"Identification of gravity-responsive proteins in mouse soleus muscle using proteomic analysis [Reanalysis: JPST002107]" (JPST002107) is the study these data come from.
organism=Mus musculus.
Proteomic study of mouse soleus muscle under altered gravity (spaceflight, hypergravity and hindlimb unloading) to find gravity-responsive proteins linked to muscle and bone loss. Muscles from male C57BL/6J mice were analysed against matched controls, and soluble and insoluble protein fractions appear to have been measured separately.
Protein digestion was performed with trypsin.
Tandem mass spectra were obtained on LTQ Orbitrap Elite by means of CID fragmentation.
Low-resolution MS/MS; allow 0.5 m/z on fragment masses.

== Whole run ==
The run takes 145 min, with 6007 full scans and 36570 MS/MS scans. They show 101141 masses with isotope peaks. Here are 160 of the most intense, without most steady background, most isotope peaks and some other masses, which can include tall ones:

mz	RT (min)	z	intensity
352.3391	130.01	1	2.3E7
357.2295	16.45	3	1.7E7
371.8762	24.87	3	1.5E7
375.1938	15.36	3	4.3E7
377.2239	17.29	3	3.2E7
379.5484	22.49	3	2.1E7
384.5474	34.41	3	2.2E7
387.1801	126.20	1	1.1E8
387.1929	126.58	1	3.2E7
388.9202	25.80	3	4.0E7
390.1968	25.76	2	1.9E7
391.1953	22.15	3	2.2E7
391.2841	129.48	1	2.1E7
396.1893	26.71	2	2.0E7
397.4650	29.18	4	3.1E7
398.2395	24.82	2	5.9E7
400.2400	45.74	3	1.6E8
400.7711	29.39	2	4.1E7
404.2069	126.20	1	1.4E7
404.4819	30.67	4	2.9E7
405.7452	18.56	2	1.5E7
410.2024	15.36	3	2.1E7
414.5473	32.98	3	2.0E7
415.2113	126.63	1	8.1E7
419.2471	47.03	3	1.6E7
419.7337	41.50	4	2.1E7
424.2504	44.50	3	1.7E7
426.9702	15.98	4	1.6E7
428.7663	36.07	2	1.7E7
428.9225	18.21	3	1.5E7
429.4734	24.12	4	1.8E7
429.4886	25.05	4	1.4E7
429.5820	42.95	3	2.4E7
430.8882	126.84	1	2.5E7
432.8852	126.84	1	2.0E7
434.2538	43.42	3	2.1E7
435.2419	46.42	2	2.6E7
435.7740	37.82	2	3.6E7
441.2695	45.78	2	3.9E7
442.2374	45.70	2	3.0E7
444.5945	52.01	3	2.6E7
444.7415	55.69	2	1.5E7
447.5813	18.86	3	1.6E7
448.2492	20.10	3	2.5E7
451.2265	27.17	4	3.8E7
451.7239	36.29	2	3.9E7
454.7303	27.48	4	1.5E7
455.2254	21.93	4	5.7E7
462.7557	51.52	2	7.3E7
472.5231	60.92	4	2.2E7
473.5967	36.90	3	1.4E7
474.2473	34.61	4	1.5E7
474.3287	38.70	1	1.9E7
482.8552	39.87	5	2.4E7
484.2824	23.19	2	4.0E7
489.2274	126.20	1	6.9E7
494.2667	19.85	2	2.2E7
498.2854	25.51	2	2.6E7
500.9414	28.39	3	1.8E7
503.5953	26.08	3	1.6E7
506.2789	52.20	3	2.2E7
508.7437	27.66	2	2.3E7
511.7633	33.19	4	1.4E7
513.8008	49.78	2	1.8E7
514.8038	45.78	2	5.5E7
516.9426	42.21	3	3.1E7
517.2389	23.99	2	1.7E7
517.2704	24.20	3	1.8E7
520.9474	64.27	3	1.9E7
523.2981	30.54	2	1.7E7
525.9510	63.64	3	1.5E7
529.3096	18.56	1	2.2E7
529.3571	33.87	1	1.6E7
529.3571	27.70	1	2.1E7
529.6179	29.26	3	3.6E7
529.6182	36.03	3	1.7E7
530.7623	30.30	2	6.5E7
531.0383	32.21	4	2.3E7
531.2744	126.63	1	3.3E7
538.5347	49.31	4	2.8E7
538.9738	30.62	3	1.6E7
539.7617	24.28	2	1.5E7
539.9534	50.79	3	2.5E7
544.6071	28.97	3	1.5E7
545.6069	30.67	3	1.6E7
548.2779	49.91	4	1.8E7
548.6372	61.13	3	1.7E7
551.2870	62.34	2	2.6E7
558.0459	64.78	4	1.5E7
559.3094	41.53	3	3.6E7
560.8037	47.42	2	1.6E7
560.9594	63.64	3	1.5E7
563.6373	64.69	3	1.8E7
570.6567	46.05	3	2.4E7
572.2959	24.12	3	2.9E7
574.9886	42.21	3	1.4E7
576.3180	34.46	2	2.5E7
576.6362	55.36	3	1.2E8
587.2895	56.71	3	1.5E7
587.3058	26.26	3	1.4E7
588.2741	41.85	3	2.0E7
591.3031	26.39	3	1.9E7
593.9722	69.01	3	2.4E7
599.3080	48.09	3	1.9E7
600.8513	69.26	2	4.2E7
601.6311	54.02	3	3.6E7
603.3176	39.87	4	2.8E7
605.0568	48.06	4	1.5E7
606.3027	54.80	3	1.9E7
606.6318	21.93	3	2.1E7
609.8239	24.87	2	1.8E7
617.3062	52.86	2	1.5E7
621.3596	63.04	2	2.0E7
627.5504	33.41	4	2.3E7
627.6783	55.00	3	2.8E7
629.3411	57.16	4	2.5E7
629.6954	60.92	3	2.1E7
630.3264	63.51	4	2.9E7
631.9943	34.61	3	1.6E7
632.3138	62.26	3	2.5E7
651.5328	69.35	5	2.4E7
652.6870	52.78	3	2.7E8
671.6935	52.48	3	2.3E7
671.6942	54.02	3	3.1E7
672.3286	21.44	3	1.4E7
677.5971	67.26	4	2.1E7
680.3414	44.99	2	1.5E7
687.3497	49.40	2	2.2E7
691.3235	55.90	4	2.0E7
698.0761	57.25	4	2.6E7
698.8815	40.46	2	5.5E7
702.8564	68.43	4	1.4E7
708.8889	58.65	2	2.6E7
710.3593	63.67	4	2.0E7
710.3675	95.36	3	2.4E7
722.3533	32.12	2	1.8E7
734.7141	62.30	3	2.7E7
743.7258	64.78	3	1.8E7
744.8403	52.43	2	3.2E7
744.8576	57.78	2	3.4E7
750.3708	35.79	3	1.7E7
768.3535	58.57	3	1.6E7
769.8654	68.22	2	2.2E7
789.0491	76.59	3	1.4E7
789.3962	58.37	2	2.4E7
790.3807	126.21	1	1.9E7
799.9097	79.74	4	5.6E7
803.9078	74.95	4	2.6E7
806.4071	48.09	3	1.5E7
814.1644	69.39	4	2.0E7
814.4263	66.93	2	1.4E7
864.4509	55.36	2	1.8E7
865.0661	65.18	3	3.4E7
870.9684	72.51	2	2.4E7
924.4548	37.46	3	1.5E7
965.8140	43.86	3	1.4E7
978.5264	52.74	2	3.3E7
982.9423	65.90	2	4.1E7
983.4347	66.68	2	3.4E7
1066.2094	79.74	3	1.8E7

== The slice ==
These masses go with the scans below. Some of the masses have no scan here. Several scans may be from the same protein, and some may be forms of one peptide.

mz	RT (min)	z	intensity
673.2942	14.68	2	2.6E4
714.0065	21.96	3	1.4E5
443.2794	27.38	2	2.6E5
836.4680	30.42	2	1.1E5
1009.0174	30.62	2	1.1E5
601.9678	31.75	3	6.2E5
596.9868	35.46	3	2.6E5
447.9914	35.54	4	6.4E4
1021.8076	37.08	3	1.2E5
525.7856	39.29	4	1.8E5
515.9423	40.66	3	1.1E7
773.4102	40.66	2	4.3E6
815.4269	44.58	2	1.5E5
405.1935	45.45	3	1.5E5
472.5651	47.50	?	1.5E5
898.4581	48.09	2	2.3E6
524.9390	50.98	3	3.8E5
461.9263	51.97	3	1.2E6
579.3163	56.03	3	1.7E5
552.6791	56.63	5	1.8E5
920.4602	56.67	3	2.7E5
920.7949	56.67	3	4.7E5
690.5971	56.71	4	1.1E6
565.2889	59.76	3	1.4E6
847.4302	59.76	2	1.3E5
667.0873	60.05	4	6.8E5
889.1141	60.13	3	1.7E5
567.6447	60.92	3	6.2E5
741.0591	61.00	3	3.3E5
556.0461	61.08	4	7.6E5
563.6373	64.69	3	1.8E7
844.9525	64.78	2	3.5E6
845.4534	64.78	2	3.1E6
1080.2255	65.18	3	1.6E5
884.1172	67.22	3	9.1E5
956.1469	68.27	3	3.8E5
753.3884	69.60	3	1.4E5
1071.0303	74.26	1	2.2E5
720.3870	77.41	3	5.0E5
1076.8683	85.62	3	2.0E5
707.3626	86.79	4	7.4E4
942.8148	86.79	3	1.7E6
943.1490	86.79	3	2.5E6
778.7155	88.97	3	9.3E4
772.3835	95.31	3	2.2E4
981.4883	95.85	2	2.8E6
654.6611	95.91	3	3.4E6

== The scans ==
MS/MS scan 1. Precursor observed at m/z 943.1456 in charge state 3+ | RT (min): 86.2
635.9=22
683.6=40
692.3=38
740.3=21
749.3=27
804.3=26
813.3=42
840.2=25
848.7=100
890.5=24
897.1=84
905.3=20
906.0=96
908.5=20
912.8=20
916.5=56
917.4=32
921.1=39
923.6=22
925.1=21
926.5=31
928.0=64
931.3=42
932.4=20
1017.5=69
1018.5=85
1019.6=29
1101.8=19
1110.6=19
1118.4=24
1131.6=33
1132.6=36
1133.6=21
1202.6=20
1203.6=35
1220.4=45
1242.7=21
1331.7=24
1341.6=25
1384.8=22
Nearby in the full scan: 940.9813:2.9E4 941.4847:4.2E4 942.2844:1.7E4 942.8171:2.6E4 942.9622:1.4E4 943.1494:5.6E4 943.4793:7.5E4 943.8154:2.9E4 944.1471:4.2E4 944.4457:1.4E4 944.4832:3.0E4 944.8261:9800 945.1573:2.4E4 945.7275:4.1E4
Ions assigned:
848.7 b(16)^2
906.0 b(17)^2
897.1 b(17)-18^2
1017.5 y(10)
1220.4 b(23)^2
813.3 b(15)^2
692.3 b(13)^2
1132.6 y(11)
1203.6 y(12)
749.3 b(14)^2
804.3 b(15)-18^2 or b(15)-17^2
1341.6 b(26)^2
1331.7 y(13)
635.9 b(12)^2
1133.6 y(11)+i
Interpretation: DQTPGKGTLEDQIIQAN[Deamidated]PALEAFGNAK
Assignment confidence: 0.30
Close rivals: DQTPGKGTLEDQIIQANPALEAFGN[Deamidated]AK 0.25; DQTPGKGTLEDQIIQ[Deamidated]ANPALEAFGNAK 0.15
Same sequence; the site is what is uncertain.
From: Myosin-7 (Myh7, Q91Z83), if the peptide is right

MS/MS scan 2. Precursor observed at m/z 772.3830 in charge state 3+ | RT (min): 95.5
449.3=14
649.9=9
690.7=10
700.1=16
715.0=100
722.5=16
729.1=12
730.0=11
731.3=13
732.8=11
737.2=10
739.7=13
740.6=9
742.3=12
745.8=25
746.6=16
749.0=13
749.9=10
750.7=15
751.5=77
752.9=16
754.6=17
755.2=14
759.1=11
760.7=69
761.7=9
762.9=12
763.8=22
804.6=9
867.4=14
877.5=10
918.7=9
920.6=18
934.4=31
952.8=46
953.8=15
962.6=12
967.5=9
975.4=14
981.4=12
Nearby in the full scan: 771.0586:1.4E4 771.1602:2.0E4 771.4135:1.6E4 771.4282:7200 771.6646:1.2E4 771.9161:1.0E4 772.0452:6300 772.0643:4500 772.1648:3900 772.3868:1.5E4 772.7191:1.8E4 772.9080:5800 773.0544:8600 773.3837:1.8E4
Ions assigned:
934.4 b(16)^2
920.6 y(9)
449.3 y(5)
749.0 b(13)^2
962.6 b(17)^2
981.4 y(18)^2
877.5 b(15)^2
967.5 b(8)
Interpretation: [Glu->pyro-Glu]-ENKNLQEEISDLTEQLGSTGK
Assignment confidence: 0.65
From: Myosin-7 (Myh7, Q91Z83), if the peptide is right

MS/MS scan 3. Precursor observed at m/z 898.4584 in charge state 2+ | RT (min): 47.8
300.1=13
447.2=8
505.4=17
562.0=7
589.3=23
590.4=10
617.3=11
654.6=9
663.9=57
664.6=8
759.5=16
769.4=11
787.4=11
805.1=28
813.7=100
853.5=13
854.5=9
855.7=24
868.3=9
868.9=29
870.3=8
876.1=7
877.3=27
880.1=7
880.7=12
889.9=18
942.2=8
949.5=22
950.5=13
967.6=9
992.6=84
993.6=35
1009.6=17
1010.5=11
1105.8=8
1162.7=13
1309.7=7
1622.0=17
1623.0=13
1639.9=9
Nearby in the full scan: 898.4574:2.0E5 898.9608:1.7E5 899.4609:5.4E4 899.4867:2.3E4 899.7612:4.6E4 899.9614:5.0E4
Ions assigned:
813.7 y(16)^2
992.6 y(10)-17
663.9 y(13)^2
993.6 y(10)-17+i
589.3 a(6)
1622.0 b(17)
505.4 y(10)^2
1009.6 y(10)
759.5 a(8)
1623.0 b(17)+i
1162.7 y(12)-17
617.3 b(6)
1010.5 y(10)+i
787.4 b(8)
769.4 b(8)-18
1105.8 y(11)-17
870.3 y(17)^2
1309.7 y(13)-17
562.0 y(11)^2
Interpretation: GLP[Oxidation]GEFGLP[Oxidation]GPAGPRGER
Assignment confidence: 0.35
From: Collagen alpha-2(I) chain (Col1a2, Q01149), if the peptide is right

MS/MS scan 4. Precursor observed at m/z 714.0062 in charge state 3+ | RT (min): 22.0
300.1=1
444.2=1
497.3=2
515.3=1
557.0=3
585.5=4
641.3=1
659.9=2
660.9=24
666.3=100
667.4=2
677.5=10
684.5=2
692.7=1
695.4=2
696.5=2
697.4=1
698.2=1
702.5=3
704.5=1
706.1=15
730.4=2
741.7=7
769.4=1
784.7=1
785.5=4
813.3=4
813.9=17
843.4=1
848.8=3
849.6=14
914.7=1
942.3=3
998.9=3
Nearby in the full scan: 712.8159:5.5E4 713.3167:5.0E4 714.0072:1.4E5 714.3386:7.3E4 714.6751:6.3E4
Ions assigned:
666.3 y(22)^3
706.1 y(15)^2
677.5 y(14)^2
741.7 y(16)^2
813.3 y(18)^2
585.5 y(12)^2
998.9 y(22)^2
942.3 y(21)^2
557.0 y(11)^2
848.8 y(19)^2
695.4 y(23)^3
Interpretation: GSP[Oxidation]GEAGSAGP[Oxidation]AGPP[Oxidation]GLRGSP[Oxidation]GSR
Assignment confidence: 0.35
From: Collagen alpha-2(I) chain (Col1a2, Q01149), if the peptide is right

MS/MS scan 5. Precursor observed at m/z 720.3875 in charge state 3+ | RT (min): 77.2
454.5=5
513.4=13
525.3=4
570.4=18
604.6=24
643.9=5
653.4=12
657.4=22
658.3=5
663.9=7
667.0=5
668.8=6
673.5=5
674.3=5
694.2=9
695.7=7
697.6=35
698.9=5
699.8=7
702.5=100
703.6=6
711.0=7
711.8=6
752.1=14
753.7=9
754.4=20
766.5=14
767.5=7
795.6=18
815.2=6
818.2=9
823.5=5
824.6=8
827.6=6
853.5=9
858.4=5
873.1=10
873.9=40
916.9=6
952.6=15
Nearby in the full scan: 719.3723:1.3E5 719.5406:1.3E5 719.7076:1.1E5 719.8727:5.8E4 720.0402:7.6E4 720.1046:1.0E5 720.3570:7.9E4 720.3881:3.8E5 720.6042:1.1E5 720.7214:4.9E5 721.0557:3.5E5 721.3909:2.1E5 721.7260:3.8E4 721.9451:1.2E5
Ions assigned:
697.6 y(15)^2
604.6 y(13)^2
657.4 y(7)
754.4 y(16)^2
795.6 b(18)^2
570.4 y(6)
952.6 b(11)
766.5 b(9)
752.1 b(17)^2
513.4 y(5)
653.4 b(8)
818.2 y(18)^2
853.5 y(19)^2
767.5 b(9)+i
827.6 y(9)
823.5 b(10)
658.3 y(7)+i
454.5 b(5)
667.0 b(15)^2
Interpretation: GLP[Oxidation]GIAGALGEP[Oxidation]GPLGISGPP[Oxidation]GAR
Assignment confidence: 0.35
From: Collagen alpha-2(I) chain (Col1a2, Q01149), if the peptide is right

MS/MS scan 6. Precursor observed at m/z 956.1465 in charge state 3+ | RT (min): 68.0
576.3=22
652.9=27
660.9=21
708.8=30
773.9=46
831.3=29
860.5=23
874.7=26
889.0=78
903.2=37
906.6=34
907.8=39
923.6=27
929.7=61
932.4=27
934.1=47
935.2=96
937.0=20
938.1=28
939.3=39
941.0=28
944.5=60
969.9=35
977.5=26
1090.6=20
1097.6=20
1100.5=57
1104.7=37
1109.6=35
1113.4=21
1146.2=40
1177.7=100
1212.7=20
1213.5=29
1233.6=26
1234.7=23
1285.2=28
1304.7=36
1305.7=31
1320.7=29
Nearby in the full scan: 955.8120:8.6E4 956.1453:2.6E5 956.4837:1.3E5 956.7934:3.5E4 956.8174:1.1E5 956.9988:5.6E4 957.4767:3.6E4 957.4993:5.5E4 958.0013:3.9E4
Ions assigned:
1177.7 y(20)^2
889.0 y(15)^2
773.9 y(13)^2
1146.2 b(20)^2
907.8 b(24)^3
906.6 b(8)
1320.7 b(12)
1213.5 y(21)^2
831.3 y(14)^2
977.5 b(9)
576.3 y(5)
660.9 b(12)^2
1090.6 b(10)
Interpretation: ALQEAHQQALDDLQAEEDK[Carboxymethyl]VNTLTK
Assignment confidence: 0.35
From: Myosin-7 (Myh7, Q91Z83) (or a close relative), if the peptide is right

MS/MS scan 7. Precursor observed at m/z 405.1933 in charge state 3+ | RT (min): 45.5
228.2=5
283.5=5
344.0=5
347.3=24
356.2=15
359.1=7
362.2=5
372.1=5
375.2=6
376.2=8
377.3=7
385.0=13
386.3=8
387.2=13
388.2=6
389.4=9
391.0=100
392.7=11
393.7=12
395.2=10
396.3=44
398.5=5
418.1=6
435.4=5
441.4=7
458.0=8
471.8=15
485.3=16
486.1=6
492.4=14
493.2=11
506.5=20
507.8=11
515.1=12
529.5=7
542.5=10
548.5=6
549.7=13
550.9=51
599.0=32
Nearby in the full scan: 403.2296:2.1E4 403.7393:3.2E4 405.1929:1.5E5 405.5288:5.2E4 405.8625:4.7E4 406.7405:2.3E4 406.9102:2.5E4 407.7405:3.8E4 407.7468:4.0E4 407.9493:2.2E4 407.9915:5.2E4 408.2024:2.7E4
Ions assigned: nothing assigned
Interpretation: not identified

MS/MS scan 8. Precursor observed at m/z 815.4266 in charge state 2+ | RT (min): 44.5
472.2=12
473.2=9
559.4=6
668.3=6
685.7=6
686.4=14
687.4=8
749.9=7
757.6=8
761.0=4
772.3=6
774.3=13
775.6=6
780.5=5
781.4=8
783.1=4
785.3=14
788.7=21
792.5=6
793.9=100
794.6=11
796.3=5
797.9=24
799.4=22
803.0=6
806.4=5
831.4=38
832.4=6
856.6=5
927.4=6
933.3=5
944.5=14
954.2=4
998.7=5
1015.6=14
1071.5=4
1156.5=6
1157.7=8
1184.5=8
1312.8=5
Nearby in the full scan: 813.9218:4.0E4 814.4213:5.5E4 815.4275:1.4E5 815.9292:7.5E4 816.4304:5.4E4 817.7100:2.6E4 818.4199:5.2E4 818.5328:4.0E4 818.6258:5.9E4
Ions assigned:
831.4 y(7)
799.4 b(7)
944.5 y(8)
1015.6 y(9)
686.4 b(6)
774.3 y(6)
781.4 b(7)-18
687.4 y(5)
1184.5 b(11)
749.9 y(13)-18^2
559.4 y(4)
832.4 y(7)+i
668.3 b(6)-18
998.7 y(9)-17
1312.8 b(12)
806.4 parent-18^2
1071.5 b(10)
Interpretation: IEDEQALGSQLQK[Carbamyl]K
Assignment confidence: 0.90
From: Myosin-7 (Myh7, Q91Z83)

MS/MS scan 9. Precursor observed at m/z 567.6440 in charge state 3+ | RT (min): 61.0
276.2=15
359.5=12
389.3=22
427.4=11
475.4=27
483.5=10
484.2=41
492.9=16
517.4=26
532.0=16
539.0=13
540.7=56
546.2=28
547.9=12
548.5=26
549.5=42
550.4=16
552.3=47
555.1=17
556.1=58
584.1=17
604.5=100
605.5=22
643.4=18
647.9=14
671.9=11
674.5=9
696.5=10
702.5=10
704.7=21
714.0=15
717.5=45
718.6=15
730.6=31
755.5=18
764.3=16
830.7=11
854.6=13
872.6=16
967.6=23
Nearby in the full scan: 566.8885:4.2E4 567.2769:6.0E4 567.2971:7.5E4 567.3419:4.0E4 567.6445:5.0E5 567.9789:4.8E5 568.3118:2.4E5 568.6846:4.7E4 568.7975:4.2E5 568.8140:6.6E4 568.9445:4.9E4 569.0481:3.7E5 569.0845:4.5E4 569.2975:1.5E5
Ions assigned:
604.5 y(5)
540.7 b(9)-18^2
717.5 y(6)
549.5 b(9)^2
730.6 y(12)^2
517.4 y(4)
389.3 y(3)
605.5 y(5)+i
704.7 b(12)-18^2
643.4 a(5)
584.1 b(10)-18^2
764.3 b(13)^2
492.9 b(8)^2
276.2 y(2)
718.6 y(6)+i
647.9 b(11)-18^2
359.5 y(6)^2
427.4 b(7)-18^2
830.7 y(7)
Interpretation: QLDEK[Carbamidomethyl]EALISQLTR
Assignment confidence: 0.25
Close rivals: QLD[Carbamidomethyl]EKEALISQLTR 0.15; QLDEKE[Carbamidomethyl]ALISQLTR 0.15; QLDE[Carbamidomethyl]KEALISQLTR 0.15
Same sequence; the site is what is uncertain.
From: Myosin-7 (Myh7, Q91Z83), if the peptide is right

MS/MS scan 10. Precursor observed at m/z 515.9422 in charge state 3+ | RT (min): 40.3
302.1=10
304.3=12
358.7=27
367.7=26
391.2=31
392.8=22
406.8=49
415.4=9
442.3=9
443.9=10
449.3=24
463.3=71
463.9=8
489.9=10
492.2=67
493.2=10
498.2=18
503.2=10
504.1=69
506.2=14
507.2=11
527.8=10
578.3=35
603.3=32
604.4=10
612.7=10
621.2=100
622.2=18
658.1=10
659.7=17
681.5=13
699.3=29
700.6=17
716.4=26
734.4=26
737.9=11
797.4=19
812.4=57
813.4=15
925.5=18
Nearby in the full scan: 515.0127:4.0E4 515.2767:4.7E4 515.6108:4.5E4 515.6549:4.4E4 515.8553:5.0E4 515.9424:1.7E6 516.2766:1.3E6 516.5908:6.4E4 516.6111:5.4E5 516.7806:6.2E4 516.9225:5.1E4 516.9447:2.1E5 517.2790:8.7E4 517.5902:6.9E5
Ions assigned:
621.2 y(5)
463.3 b(8)^2
492.2 y(4)
812.4 b(7)
406.8 b(7)^2
578.3 b(10)^2
603.3 y(5)-18
391.2 y(3)
699.3 b(6)
734.4 y(6)
367.7 y(6)^2
622.2 y(5)+i
925.5 b(8)
813.4 b(7)+i
527.8 b(9)^2
493.2 y(4)+i
604.4 y(5)-18+i
442.3 b(4)
415.4 y(7)-18^2
Interpretation: KLAEQELIETSER
Assignment confidence: 0.99
From: Myosin-7 (Myh7, Q91Z83) (or a close relative)

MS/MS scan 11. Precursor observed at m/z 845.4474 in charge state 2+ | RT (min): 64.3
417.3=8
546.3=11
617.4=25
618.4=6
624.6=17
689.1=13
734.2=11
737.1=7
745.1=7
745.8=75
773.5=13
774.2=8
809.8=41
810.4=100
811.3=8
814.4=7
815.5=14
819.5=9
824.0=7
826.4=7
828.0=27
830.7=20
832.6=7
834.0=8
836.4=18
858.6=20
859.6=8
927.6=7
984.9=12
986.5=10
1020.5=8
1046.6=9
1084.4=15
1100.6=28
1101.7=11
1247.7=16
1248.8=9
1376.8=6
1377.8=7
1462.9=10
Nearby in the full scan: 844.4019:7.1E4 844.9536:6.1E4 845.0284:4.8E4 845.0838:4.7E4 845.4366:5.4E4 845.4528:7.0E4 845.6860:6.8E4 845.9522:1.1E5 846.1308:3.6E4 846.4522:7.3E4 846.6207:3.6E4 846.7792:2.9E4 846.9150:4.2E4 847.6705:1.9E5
Ions assigned:
745.8 y(12)^2
809.8 y(13)^2
617.4 y(5)
858.6 y(7)
836.4 parent-18^2
1101.7 y(9)
546.3 y(4)
986.5 y(8)
1248.8 y(10)
417.3 y(3)
859.6 y(7)+i
737.1 y(12)-18^2
832.6 b(7)
927.6 b(8)-18
814.4 b(7)-18
1377.8 y(11)
618.4 y(5)+i
Interpretation: AQLEFN[Deamidated]QIKAEIER
Assignment confidence: 0.65
Close rivals: AQLEFNQ[Deamidated]IKAEIER 0.15; AQ[Deamidated]LEFNQIKAEIER 0.05
Same sequence; the site is what is uncertain.
From: Myosin-7 (Myh7, Q91Z83) (or a close relative)

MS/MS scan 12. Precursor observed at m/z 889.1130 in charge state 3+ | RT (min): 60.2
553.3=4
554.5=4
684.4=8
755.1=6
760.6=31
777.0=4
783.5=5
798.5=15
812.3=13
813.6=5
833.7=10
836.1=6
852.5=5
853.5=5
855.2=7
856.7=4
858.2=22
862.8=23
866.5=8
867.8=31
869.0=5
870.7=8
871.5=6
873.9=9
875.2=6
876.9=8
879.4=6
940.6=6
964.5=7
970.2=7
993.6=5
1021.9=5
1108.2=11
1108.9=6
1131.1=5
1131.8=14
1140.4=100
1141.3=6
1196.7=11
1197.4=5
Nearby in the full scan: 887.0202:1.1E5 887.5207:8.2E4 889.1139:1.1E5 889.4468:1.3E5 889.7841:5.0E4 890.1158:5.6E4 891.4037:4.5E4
Ions assigned:
1140.4 y(20)^2 or b(10)
760.6 y(20)^3
798.5 y(21)^3
812.3 y(14)^2
1196.7 y(21)^2
684.4 y(5)
970.2 y(17)^2
783.5 y(6)
993.6 y(8)
553.3 y(4)
Interpretation: C[Carbamidomethyl]IIPNETKSPGVM[Oxidation]DNPLVMHQLR
Assignment confidence: 0.85
Close rivals: C[Carbamidomethyl]IIPNETKSP[Oxidation]GVMDNPLVMHQLR 0.10
Same sequence; the site is what is uncertain.
From: Myosin-7 (Myh7, Q91Z83)

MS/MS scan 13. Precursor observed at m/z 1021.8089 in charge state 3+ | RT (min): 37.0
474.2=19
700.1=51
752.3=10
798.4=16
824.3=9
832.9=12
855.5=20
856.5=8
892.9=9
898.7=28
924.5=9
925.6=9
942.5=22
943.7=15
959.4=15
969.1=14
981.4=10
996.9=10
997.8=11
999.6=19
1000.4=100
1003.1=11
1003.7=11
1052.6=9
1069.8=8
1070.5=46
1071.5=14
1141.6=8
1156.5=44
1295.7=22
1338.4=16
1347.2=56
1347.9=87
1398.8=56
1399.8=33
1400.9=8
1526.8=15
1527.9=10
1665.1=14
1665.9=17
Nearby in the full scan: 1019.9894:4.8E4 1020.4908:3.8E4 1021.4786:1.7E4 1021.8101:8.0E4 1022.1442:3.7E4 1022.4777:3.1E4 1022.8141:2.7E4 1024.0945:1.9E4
Ions assigned: nothing assigned
Interpretation: none found

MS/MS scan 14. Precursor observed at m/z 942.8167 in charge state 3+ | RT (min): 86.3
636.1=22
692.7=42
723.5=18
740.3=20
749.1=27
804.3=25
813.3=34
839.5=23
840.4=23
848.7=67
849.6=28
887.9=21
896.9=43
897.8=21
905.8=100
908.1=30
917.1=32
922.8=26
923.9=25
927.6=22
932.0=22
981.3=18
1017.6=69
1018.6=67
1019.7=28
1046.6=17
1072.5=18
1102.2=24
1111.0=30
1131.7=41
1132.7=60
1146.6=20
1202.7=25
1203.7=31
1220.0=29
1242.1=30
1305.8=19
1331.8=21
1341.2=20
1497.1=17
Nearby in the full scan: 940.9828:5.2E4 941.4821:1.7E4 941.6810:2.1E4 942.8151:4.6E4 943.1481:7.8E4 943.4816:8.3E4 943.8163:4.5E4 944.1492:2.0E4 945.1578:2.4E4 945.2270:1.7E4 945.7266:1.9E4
Ions assigned:
905.8 b(17)^2
1017.6 y(10)
848.7 b(16)^2
692.7 b(13)^2
1131.7 y(11)
813.3 b(15)^2
1111.0 b(21)^2
1242.1 y(24)^2
1220.0 b(23)^2
749.1 b(14)^2
1202.7 y(12)
804.3 b(15)-18^2
839.5 b(16)-18^2
636.1 b(12)^2
1331.8 b(26)-18^2
1072.5 y(20)^2
Interpretation: DQTPGKGTLEDQIIQANPALEAFGNAK
Assignment confidence: 0.90
From: Myosin-7 (Myh7, Q91Z83)

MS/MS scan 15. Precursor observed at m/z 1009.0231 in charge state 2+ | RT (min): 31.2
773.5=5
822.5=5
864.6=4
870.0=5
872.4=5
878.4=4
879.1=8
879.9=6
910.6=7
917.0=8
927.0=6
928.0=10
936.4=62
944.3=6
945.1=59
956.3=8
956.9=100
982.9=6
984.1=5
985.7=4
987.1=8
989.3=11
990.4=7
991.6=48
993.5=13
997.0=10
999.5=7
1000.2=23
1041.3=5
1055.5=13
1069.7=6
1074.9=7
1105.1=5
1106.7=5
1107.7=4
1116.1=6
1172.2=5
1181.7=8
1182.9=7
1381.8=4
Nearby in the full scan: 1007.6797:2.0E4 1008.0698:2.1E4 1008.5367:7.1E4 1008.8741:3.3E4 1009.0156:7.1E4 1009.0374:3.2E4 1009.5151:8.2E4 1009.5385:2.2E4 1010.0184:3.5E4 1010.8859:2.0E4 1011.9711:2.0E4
Ions assigned: nothing assigned
Interpretation: unidentified

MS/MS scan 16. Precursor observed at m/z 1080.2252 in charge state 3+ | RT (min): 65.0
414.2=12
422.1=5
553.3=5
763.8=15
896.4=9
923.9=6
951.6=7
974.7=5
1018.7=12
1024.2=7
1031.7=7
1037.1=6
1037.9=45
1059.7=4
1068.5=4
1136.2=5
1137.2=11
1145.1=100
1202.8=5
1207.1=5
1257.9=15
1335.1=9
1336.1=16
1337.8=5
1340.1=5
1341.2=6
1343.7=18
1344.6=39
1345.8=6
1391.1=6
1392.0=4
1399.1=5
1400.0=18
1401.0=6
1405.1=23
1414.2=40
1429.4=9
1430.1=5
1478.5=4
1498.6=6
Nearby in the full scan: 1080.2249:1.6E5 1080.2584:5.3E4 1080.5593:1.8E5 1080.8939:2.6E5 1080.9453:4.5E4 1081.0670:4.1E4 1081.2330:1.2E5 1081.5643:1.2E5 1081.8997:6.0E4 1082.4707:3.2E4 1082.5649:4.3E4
Ions assigned:
1145.1 y(24)^2
1405.1 b(30)-17^2
1400.0 y(29)^2
1343.7 y(28)^2
763.8 y(24)^3
414.2 y(4)
896.4 y(28)^3 or y(19)-17^2
951.6 b(10)
1498.6 b(32)^2
1340.1 b(29)^2
553.3 b(6)
1478.5 y(31)^2
Interpretation: EGPVGLP[Oxidation]GIDGRP[Oxidation]GPIGPAGPRGEAGNIGFP[Oxidation]GPK
Assignment confidence: 0.30
From: Collagen alpha-2(I) chain (Col1a2, Q01149), if the peptide is right

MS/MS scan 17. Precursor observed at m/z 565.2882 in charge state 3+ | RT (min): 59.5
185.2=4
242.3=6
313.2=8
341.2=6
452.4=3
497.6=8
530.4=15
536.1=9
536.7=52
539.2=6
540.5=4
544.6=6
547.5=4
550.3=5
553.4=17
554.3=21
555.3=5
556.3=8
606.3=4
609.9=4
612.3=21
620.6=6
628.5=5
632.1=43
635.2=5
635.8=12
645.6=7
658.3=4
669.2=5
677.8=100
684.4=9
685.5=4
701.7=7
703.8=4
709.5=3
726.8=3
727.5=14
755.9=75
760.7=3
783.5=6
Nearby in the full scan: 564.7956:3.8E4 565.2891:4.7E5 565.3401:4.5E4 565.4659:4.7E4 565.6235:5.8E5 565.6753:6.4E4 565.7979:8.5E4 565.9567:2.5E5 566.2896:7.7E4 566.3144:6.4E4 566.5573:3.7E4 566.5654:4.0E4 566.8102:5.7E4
Relative to scan 12, this peptide measures about 971.47 Da lighter. Recurring here: that scan's y(4), y(5) and y(6).
Ions assigned:
677.8 y(11)^2
755.9 y(13)^2
536.7 y(14)^3
612.3 y(10)^2
554.3 y(9)^2
553.4 y(4)
684.4 y(5)
497.6 y(8)^2
341.2 b(4)
242.3 b(3)
783.5 y(6)
685.5 y(5)+i
185.2 b(2)
703.8 b(13)^2
760.7 b(14)^2
Interpretation: SPGVMDNPLVMHQLR
Assignment confidence: 0.99
From: Myosin-7 (Myh7, Q91Z83)

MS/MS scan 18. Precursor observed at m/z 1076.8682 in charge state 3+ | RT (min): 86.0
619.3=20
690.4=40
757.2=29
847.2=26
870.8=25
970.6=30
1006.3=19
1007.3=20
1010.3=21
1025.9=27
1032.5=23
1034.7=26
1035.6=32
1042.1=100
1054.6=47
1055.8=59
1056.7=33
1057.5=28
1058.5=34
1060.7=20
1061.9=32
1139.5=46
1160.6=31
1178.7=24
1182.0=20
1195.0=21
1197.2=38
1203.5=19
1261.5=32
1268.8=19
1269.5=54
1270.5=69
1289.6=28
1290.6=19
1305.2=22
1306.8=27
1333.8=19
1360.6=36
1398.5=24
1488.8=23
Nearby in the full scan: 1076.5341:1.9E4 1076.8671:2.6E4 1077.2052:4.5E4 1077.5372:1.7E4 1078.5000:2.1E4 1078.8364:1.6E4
Ions assigned:
690.4 y(6)
1360.6 y(12)
1035.6 y(18)^2
1160.6 y(10)
757.2 b(13)^2
1289.6 y(11)
1034.7 b(18)^2
870.8 b(15)^2
1398.5 b(25)^2
1032.5 y(9)
1488.8 y(13)
1305.2 b(23)^2
619.3 y(5)
1290.6 y(11)+i
1333.8 y(23)-18^2
Interpretation: MVSLLQEKNDLQLQVQAEQDNLADAEER selected as M+1
Assignment confidence: 0.90
From: Myosin-7 (Myh7, Q91Z83)

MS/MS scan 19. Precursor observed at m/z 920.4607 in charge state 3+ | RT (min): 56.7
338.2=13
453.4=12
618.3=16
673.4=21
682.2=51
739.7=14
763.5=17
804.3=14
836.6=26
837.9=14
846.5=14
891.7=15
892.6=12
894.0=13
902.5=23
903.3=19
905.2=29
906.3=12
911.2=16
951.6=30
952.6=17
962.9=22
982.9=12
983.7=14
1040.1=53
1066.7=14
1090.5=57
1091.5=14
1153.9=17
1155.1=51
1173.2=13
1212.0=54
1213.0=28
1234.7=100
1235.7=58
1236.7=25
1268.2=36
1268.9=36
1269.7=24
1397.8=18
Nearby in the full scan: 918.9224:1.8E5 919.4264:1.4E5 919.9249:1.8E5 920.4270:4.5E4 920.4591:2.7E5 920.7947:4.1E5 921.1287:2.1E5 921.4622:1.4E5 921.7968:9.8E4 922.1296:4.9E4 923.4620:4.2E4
Ions assigned:
1234.7 y(11)
1235.7 y(11)+i
1090.5 y(19)^2
1212.0 y(21)^2
682.2 y(12)^2
1268.2 y(22)^2
951.6 y(8)
905.2 b(16)^2
836.6 y(7)
962.9 b(17)^2
673.4 y(6)
1397.8 b(12)
763.5 b(13)^2
952.6 y(8)+i
1153.9 b(10) or y(20)^2
891.7 y(23)^3
739.7 y(13)^2
1066.7 y(9)
804.3 y(14)^2
338.2 b(3)
453.4 b(4)
982.9 y(17)^2
Interpretation: SHIDKTLMLNEDKPADDYSAVLQR
Assignment confidence: 0.99
From: Sarcalumenin (Srl, Q7TQ48)

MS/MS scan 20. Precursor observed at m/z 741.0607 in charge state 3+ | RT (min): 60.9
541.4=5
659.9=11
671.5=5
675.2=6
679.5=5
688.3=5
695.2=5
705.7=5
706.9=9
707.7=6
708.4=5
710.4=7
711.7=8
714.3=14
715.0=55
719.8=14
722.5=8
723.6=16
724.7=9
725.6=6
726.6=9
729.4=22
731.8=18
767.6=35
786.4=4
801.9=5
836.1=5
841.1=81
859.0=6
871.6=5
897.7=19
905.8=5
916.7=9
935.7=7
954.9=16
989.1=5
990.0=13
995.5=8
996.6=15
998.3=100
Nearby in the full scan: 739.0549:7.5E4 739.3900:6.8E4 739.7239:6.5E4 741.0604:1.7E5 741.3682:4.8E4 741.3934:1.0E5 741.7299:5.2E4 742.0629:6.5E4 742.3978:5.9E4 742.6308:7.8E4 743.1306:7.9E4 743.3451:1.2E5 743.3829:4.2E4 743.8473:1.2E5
Ions assigned:
998.3 y(20)^2
841.1 y(17)^2
767.6 y(16)^2
897.7 y(18)^2
731.8 y(15)^2
954.9 y(19)^2
711.7 b(14)^2
871.6 y(9)
541.4 b(5)
688.3 b(6)
671.5 b(6)-17
Interpretation: LLSNLFANYAGADAPADKGKGK
Assignment confidence: 0.90
From: Myosin-7 (Myh7, Q91Z83)

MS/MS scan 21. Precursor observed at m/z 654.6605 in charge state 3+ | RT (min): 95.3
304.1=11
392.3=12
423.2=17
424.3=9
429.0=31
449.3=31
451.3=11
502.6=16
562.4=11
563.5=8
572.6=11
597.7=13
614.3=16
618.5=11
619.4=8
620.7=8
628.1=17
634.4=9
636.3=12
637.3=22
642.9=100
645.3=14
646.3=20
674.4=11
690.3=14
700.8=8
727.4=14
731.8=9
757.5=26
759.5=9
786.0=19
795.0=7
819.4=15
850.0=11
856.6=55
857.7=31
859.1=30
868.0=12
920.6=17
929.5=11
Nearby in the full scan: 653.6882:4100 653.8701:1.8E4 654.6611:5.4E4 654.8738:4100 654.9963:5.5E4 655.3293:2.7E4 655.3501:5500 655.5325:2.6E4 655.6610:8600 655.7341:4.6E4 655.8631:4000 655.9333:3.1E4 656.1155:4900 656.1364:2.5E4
Ions assigned:
449.3 y(5)
757.5 b(13)^2
786.0 b(14)^2
920.6 y(9)
614.3 b(5)
819.4 y(8)
690.3 y(7)
727.4 b(6)
392.3 y(4)
868.0 y(16)^2
618.5 y(12)^2
562.4 y(6)
929.5 b(8)
572.6 b(10)^2
700.8 b(12)^2
795.0 y(15)-18^2
Interpretation: NLQEEISDLTEQLGSTGK
Assignment confidence: 0.99
From: Myosin-7 (Myh7, Q91Z83)

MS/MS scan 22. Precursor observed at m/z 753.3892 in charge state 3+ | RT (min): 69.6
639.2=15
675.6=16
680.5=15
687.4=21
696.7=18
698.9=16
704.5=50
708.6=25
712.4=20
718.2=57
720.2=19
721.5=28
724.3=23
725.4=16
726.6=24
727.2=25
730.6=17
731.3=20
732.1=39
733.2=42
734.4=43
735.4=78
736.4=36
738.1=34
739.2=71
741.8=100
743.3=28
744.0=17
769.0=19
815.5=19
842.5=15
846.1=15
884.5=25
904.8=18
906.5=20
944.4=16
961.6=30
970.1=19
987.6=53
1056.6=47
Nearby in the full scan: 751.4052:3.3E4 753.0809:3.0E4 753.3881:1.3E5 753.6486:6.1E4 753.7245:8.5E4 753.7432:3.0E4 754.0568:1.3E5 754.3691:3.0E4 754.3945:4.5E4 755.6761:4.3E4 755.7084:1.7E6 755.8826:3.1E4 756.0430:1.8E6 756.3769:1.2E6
Ions assigned:
704.5 y(5)
1056.6 b(18)^2
961.6 y(8)
721.5 b(13)^2
726.6 b(6)
687.4 y(5)-17
906.5 b(16)^2
904.8 y(7)
842.5 b(15)^2
Interpretation: VKLEQQVDDLEGSLEQEK[Carbamyl]K
Assignment confidence: 0.40
From: Myosin-7 (Myh7, Q91Z83) (or a close relative), if the peptide is right

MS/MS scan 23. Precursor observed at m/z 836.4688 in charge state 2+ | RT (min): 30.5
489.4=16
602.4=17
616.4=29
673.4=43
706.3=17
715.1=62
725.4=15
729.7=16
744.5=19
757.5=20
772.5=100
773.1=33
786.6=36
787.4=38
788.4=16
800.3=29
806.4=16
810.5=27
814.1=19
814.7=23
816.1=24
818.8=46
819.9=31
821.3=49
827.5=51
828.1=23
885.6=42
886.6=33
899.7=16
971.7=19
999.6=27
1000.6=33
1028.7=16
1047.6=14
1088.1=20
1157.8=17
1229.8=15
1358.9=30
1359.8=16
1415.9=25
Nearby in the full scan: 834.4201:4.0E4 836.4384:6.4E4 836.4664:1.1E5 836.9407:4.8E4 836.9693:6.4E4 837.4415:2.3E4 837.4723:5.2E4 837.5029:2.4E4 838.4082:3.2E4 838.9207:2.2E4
Ions assigned:
827.5 parent-18^2
773.1 y(6)
810.5 b(6)-18
899.7 b(7)
Interpretation: W[Dioxidation]RLLQVAVEDRVR
Assignment confidence: 0.35
From: Dystrophin (Dmd, P11531), if the peptide is right

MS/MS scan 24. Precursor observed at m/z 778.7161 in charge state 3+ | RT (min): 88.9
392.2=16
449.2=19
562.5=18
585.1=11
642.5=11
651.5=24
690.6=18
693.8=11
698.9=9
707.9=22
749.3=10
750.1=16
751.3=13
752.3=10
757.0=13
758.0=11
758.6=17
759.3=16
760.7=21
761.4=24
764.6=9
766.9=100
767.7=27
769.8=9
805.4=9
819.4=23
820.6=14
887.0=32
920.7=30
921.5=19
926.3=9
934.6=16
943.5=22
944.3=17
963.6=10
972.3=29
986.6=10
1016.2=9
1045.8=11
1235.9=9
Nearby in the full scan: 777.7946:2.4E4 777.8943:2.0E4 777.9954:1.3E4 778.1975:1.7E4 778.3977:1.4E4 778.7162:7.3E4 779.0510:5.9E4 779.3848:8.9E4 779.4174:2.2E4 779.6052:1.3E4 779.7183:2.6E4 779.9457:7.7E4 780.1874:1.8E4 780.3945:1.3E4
Ions assigned:
887.0 b(15)^2
920.7 y(9)
972.3 b(17)^2
651.5 b(11)^2
819.4 y(8)
707.9 b(12)^2
943.5 b(16)^2
921.5 y(9)+i
449.2 y(5)
562.5 y(6)
690.6 y(7)
758.6 b(13)^2
934.6 b(16)-18^2
392.2 y(4)
820.6 y(8)+i
585.1 b(10)-18^2
642.5 b(11)-18^2
986.6 b(8)
1235.9 y(12)
Interpretation: ENKN[Deamidated]LQEEISDLTEQLGSTGK
Assignment confidence: 0.40
Close rivals: EN[Deamidated]KNLQEEISDLTEQLGSTGK 0.35; ENKNLQ[Deamidated]EEISDLTEQLGSTGK 0.20
Same sequence; the site is what is uncertain.
From: Myosin-7 (Myh7, Q91Z83)

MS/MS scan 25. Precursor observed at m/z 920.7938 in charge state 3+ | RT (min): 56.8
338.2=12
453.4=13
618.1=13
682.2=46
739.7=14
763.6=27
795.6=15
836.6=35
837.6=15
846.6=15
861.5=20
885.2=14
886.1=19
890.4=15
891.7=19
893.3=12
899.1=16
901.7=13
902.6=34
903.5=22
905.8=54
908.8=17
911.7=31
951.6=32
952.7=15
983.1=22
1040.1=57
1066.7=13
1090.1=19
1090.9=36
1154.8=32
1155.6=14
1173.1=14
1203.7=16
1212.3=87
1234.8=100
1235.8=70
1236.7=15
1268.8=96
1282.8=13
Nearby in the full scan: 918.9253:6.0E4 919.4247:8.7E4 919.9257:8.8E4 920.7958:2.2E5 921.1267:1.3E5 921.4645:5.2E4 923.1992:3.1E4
Against scan 19, the neutral mass is about 1.00 Da heavier. Shared peaks include scan 19's y(7), y(8), y(9), y(11), y(12)^2, y(13)^2, y(19)^2 and y(21)^2.
Ions assigned:
1234.8 y(11)
1268.8 y(22)^2
1212.3 y(21)^2
1235.8 y(11)+i
1040.1 y(18)^2
905.8 b(16)^2
682.2 y(12)^2
1090.9 y(19)^2
836.6 y(7)
951.6 y(8)
1154.8 y(20)^2
861.5 y(15)^2
846.6 y(22)^3
795.6 b(7)
952.7 y(8)+i
837.6 y(7)+i
1173.1 b(21)^2
739.7 y(13)^2
618.1 y(11)^2
1066.7 y(9)
453.4 b(4)
338.2 b(3)
Interpretation: SHIDKTLMLN[Deamidated]EDKPADDYSAVLQR
Assignment confidence: 0.80
From: Sarcalumenin (Srl, Q7TQ48), if the peptide is right

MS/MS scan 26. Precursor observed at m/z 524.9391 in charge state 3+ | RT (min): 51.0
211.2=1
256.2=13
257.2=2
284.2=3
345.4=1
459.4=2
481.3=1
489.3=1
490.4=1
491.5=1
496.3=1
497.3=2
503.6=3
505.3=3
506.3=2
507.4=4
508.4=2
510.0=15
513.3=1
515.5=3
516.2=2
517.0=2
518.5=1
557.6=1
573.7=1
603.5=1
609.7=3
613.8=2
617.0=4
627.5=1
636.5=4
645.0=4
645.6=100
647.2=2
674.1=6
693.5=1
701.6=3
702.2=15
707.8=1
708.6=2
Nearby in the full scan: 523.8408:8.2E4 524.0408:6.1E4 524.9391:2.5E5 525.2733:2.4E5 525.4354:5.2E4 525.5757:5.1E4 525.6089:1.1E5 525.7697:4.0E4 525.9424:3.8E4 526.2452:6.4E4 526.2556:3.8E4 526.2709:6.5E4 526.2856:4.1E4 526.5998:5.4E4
Ions assigned: nothing assigned
Interpretation: unassigned

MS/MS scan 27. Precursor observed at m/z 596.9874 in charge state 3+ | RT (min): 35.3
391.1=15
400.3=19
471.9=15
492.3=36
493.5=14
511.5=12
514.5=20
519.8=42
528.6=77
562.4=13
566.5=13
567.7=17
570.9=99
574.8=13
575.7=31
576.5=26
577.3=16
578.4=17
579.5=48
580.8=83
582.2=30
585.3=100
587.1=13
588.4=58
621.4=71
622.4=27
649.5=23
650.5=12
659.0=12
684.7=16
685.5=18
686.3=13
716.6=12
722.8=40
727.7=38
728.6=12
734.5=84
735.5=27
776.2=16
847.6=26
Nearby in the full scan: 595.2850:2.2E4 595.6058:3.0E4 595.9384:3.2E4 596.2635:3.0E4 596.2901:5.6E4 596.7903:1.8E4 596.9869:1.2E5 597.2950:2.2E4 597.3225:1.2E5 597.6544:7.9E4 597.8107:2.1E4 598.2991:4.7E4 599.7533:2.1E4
Relative to scan 10, this peptide measures about 243.14 Da heavier. Shared peaks include that scan's y(4), y(5) and y(6). Moved by the same mass, divided by the ion's charge: that scan's b(4) to 685.5 (b(6) here), b(7)^2 to 528.6 (b(9)^2 here), b(8)^2 to 585.3 (b(10)^2 here), b(9)^2 to 649.5 (b(11)^2 here).
Ions assigned:
585.3 b(10)^2
734.5 y(6)
528.6 b(9)^2
621.4 y(5)
492.3 y(4)
622.4 y(5)+i
735.5 y(6)+i
847.6 y(7)
649.5 b(11)^2
685.5 b(6)
471.9 b(8)^2
493.5 y(4)+i
Interpretation: SRKLAEQELIETSER
Assignment confidence: 0.90
From: Myosin-7 (Myh7, Q91Z83) (or a close relative)

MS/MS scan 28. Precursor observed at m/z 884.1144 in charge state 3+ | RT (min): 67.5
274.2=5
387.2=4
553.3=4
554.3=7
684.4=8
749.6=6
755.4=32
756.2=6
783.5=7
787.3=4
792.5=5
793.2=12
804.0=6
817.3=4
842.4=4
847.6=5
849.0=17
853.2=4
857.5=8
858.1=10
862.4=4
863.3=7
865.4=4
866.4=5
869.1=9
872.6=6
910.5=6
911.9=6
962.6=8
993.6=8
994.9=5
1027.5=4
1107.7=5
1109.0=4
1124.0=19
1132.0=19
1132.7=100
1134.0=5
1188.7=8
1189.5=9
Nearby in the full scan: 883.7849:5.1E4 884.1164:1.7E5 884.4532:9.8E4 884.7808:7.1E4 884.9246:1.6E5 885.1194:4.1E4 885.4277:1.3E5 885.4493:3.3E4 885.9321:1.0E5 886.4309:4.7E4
Ions assigned:
755.4 y(13)^2 or y(20)^3
1132.0 y(20)^2
793.2 y(21)^3
684.4 y(5)
993.6 y(8)
1188.7 y(21)^2
554.3 y(9)^2
783.5 y(6)
804.0 y(14)^2
1107.7 y(9)
274.2 b(2)
847.6 y(15)^2
387.2 b(3)
553.3 y(4)
Interpretation: C[Carbamidomethyl]IIPNETKSPGVMDNPLVMHQLR selected as M+1
Assignment confidence: 0.85
From: Myosin-7 (Myh7, Q91Z83)

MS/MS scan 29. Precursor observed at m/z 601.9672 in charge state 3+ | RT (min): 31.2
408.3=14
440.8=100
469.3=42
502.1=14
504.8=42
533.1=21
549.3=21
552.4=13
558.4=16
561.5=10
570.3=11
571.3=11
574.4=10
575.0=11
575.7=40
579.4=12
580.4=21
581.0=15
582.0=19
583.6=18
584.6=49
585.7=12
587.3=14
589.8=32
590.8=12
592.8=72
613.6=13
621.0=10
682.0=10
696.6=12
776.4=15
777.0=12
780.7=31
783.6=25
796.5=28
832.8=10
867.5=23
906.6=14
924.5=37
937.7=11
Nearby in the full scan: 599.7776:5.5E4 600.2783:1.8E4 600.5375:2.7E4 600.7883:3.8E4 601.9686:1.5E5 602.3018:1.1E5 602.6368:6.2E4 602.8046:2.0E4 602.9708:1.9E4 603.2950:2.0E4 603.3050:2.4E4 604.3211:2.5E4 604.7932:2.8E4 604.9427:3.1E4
Ions assigned:
440.8 y(10)^2
469.3 y(11)^2
504.8 y(12)^2
924.5 b(11)
589.8 y(14)^2
796.5 b(9)
783.6 y(9)
867.5 b(10)
613.6 y(7)
937.7 y(11)
682.0 y(16)^2
561.5 y(13)^2
Interpretation: TGP[Oxidation]P[Oxidation]GPSGIAGPP[Oxidation]GPP[Oxidation]GAAGK
Assignment confidence: 0.20
Close rivals: TGPP[Oxidation]GP[Oxidation]SGIAGPP[Oxidation]GPP[Oxidation]GAAGK 0.15
Same sequence; the site is what is uncertain.
From: Collagen alpha-2(I) chain (Col1a2, Q01149), if the peptide is right

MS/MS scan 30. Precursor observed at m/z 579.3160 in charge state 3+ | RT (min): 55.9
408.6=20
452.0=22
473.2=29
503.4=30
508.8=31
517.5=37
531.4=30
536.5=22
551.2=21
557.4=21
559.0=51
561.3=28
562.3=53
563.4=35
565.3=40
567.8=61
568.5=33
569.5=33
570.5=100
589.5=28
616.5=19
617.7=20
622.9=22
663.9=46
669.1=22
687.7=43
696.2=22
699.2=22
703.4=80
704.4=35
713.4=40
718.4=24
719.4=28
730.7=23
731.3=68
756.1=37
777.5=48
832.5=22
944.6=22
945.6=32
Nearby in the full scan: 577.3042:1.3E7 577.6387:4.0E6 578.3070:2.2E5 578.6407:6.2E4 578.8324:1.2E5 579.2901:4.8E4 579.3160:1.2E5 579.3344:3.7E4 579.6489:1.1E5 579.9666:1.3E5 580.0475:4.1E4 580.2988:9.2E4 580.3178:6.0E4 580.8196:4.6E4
Ions assigned:
703.4 y(5)
517.5 b(9)^2
704.4 y(5)+i
473.2 y(7)^2
719.4 y(11)^2
944.6 y(7)
452.0 b(8)-18^2
696.2 b(12)^2
669.1 y(10)^2
557.4 y(4)-17
Interpretation: GKLTYTQQLEDLK[Carbamyl]R
Assignment confidence: 0.55
From: Myosin-7 (Myh7, Q91Z83), if the peptide is right

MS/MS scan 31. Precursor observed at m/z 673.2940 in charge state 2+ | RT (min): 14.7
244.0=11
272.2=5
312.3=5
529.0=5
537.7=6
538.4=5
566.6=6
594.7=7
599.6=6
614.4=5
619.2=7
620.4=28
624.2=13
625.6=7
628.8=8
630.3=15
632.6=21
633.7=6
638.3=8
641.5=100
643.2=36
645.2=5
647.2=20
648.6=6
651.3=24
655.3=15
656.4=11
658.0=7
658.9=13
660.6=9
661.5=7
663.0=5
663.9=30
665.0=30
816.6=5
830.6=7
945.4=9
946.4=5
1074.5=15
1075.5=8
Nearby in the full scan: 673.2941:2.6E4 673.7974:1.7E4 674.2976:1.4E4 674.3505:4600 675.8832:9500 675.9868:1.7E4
Ions assigned:
1074.5 y(8)
244.0 a(2)
945.4 y(7)
1075.5 y(8)+i
830.6 y(6)
537.7 y(8)^2
272.2 b(2)
312.3 y(2)
946.4 y(7)+i
Interpretation: [Carbamidomethyl]-TLEDQM[Oxidation]NEHR
Assignment confidence: 0.60
From: Myosin-7 (Myh7, Q91Z83), if the peptide is right

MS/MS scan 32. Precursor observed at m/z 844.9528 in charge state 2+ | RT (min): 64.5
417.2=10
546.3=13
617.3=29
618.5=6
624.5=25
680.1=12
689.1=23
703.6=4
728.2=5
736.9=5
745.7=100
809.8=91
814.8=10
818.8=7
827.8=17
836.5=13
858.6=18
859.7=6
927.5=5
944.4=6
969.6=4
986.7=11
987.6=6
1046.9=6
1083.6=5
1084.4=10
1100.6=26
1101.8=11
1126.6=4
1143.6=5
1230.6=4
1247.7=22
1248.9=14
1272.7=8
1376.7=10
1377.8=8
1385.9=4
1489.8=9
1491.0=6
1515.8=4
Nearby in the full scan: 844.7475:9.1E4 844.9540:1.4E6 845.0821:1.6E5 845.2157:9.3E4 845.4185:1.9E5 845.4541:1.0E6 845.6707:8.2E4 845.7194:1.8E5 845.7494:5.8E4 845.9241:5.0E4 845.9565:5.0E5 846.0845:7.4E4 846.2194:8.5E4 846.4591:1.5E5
Ions assigned:
745.7 y(12)^2
809.8 y(13)^2
617.3 y(5)
1100.6 y(9)
624.5 y(10)^2
689.1 y(11)^2
1247.7 y(10)
858.6 y(7)
546.3 y(4)
680.1 y(11)-18^2
1101.8 y(9)+i
986.7 y(8)
1376.7 y(11)
417.2 y(3)
1489.8 y(12)
1272.7 b(11)
1377.8 y(11)+i
618.5 y(5)+i
944.4 b(8)
859.7 y(7)+i
987.6 y(8)+i
1491.0 y(12)+i
1143.6 b(10)
927.5 b(8)-17
1083.6 y(9)-17
1230.6 y(10)-17
1126.6 b(10)-17
1385.9 b(12)
969.6 y(8)-17
Interpretation: AQLEFNQIKAEIER
Assignment confidence: 0.99
From: Myosin-7 (Myh7, Q91Z83) (or a close relative)

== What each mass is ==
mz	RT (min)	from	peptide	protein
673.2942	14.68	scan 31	[Carbamidomethyl]-TLEDQM[Oxidation]NEHR (uncertain)	Myh7, if the peptide is right
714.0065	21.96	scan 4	GSP[Oxidation]GEAGSAGP[Oxidation]AGPP[Oxidation]GLRGSP[Oxidation]GSR (only a guess)	Col1a2, if the peptide is right
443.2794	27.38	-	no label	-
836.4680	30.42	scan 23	W[Dioxidation]RLLQVAVEDRVR (only a guess)	Dmd, if the peptide is right
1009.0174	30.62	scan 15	no label	-
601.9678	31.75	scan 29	TGP[Oxidation]P[Oxidation]GPSGIAGPP[Oxidation]GPP[Oxidation]GAAGK (only a guess)	Col1a2, if the peptide is right
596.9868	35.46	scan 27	SRKLAEQELIETSER	Myh7 (or a close relative)
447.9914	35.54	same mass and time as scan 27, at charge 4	SRKLAEQELIETSER	Myh7 (or a close relative)
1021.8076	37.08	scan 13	no label	-
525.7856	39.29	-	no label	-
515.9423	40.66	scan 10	KLAEQELIETSER	Myh7 (or a close relative)
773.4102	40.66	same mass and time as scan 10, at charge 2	KLAEQELIETSER	Myh7 (or a close relative)
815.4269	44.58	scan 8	IEDEQALGSQLQK[Carbamyl]K	Myh7
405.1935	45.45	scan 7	no label	-
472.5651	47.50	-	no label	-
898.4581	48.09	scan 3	GLP[Oxidation]GEFGLP[Oxidation]GPAGPRGER (only a guess)	Col1a2, if the peptide is right
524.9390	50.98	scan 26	no label	-
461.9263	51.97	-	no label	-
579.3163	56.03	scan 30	GKLTYTQQLEDLK[Carbamyl]R (uncertain)	Myh7, if the peptide is right
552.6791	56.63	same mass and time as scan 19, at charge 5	SHIDKTLMLNEDKPADDYSAVLQR	Srl
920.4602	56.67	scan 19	SHIDKTLMLNEDKPADDYSAVLQR	Srl
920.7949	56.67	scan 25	SHIDKTLMLN[Deamidated]EDKPADDYSAVLQR (uncertain)	Srl, if the peptide is right
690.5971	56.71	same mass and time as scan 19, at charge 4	SHIDKTLMLNEDKPADDYSAVLQR	Srl
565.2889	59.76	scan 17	SPGVMDNPLVMHQLR	Myh7
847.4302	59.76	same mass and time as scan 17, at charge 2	SPGVMDNPLVMHQLR	Myh7
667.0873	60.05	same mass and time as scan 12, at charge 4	C[Carbamidomethyl]IIPNETKSPGVM[Oxidation]DNPLVMHQLR (site uncertain)	Myh7
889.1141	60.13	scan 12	C[Carbamidomethyl]IIPNETKSPGVM[Oxidation]DNPLVMHQLR (site uncertain)	Myh7
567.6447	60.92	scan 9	QLDEK[Carbamidomethyl]EALISQLTR (only a guess)	Myh7, if the peptide is right
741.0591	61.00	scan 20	LLSNLFANYAGADAPADKGKGK	Myh7
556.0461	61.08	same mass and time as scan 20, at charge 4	LLSNLFANYAGADAPADKGKGK	Myh7
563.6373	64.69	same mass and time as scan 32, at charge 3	AQLEFNQIKAEIER	Myh7 (or a close relative)
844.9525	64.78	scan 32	AQLEFNQIKAEIER	Myh7 (or a close relative)
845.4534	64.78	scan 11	AQLEFN[Deamidated]QIKAEIER (site uncertain)	Myh7 (or a close relative)
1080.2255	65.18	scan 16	EGPVGLP[Oxidation]GIDGRP[Oxidation]GPIGPAGPRGEAGNIGFP[Oxidation]GPK (only a guess)	Col1a2, if the peptide is right
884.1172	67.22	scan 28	C[Carbamidomethyl]IIPNETKSPGVMDNPLVMHQLR selected as M+1	Myh7
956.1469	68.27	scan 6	ALQEAHQQALDDLQAEEDK[Carboxymethyl]VNTLTK (only a guess)	Myh7 (or a close relative), if the peptide is right
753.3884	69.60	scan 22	VKLEQQVDDLEGSLEQEK[Carbamyl]K (only a guess)	Myh7 (or a close relative), if the peptide is right
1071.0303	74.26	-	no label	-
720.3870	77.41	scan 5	GLP[Oxidation]GIAGALGEP[Oxidation]GPLGISGPP[Oxidation]GAR (only a guess)	Col1a2, if the peptide is right
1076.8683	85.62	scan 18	MVSLLQEKNDLQLQVQAEQDNLADAEER selected as M+1	Myh7
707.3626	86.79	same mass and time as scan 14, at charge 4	DQTPGKGTLEDQIIQANPALEAFGNAK	Myh7
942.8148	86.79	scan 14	DQTPGKGTLEDQIIQANPALEAFGNAK	Myh7
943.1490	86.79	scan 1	DQTPGKGTLEDQIIQAN[Deamidated]PALEAFGNAK (only a guess)	Myh7, if the peptide is right
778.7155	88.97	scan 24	ENKN[Deamidated]LQEEISDLTEQLGSTGK (site uncertain)	Myh7
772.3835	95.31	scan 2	[Glu->pyro-Glu]-ENKNLQEEISDLTEQLGSTGK (uncertain)	Myh7, if the peptide is right
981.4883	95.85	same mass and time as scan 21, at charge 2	NLQEEISDLTEQLGSTGK	Myh7
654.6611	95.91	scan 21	NLQEEISDLTEQLGSTGK	Myh7

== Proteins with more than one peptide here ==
- Scans 8, 10, 11, 12, 14, 17, 18, 20, 21, 24, 27, 28 and 32: 11 peptides of Myosin-7 (Myh7, Q91Z83). These scans cover residues 208-234, 616-637, 672-694, 877-904, 1094-1107, 1501-1521, 1561-1574 and 1698-1712 of its 1935 residues. 3 of the peptides could also come from a close relative. Scans 1, 2, 6, 9, 22, 30 and 31 may belong here too.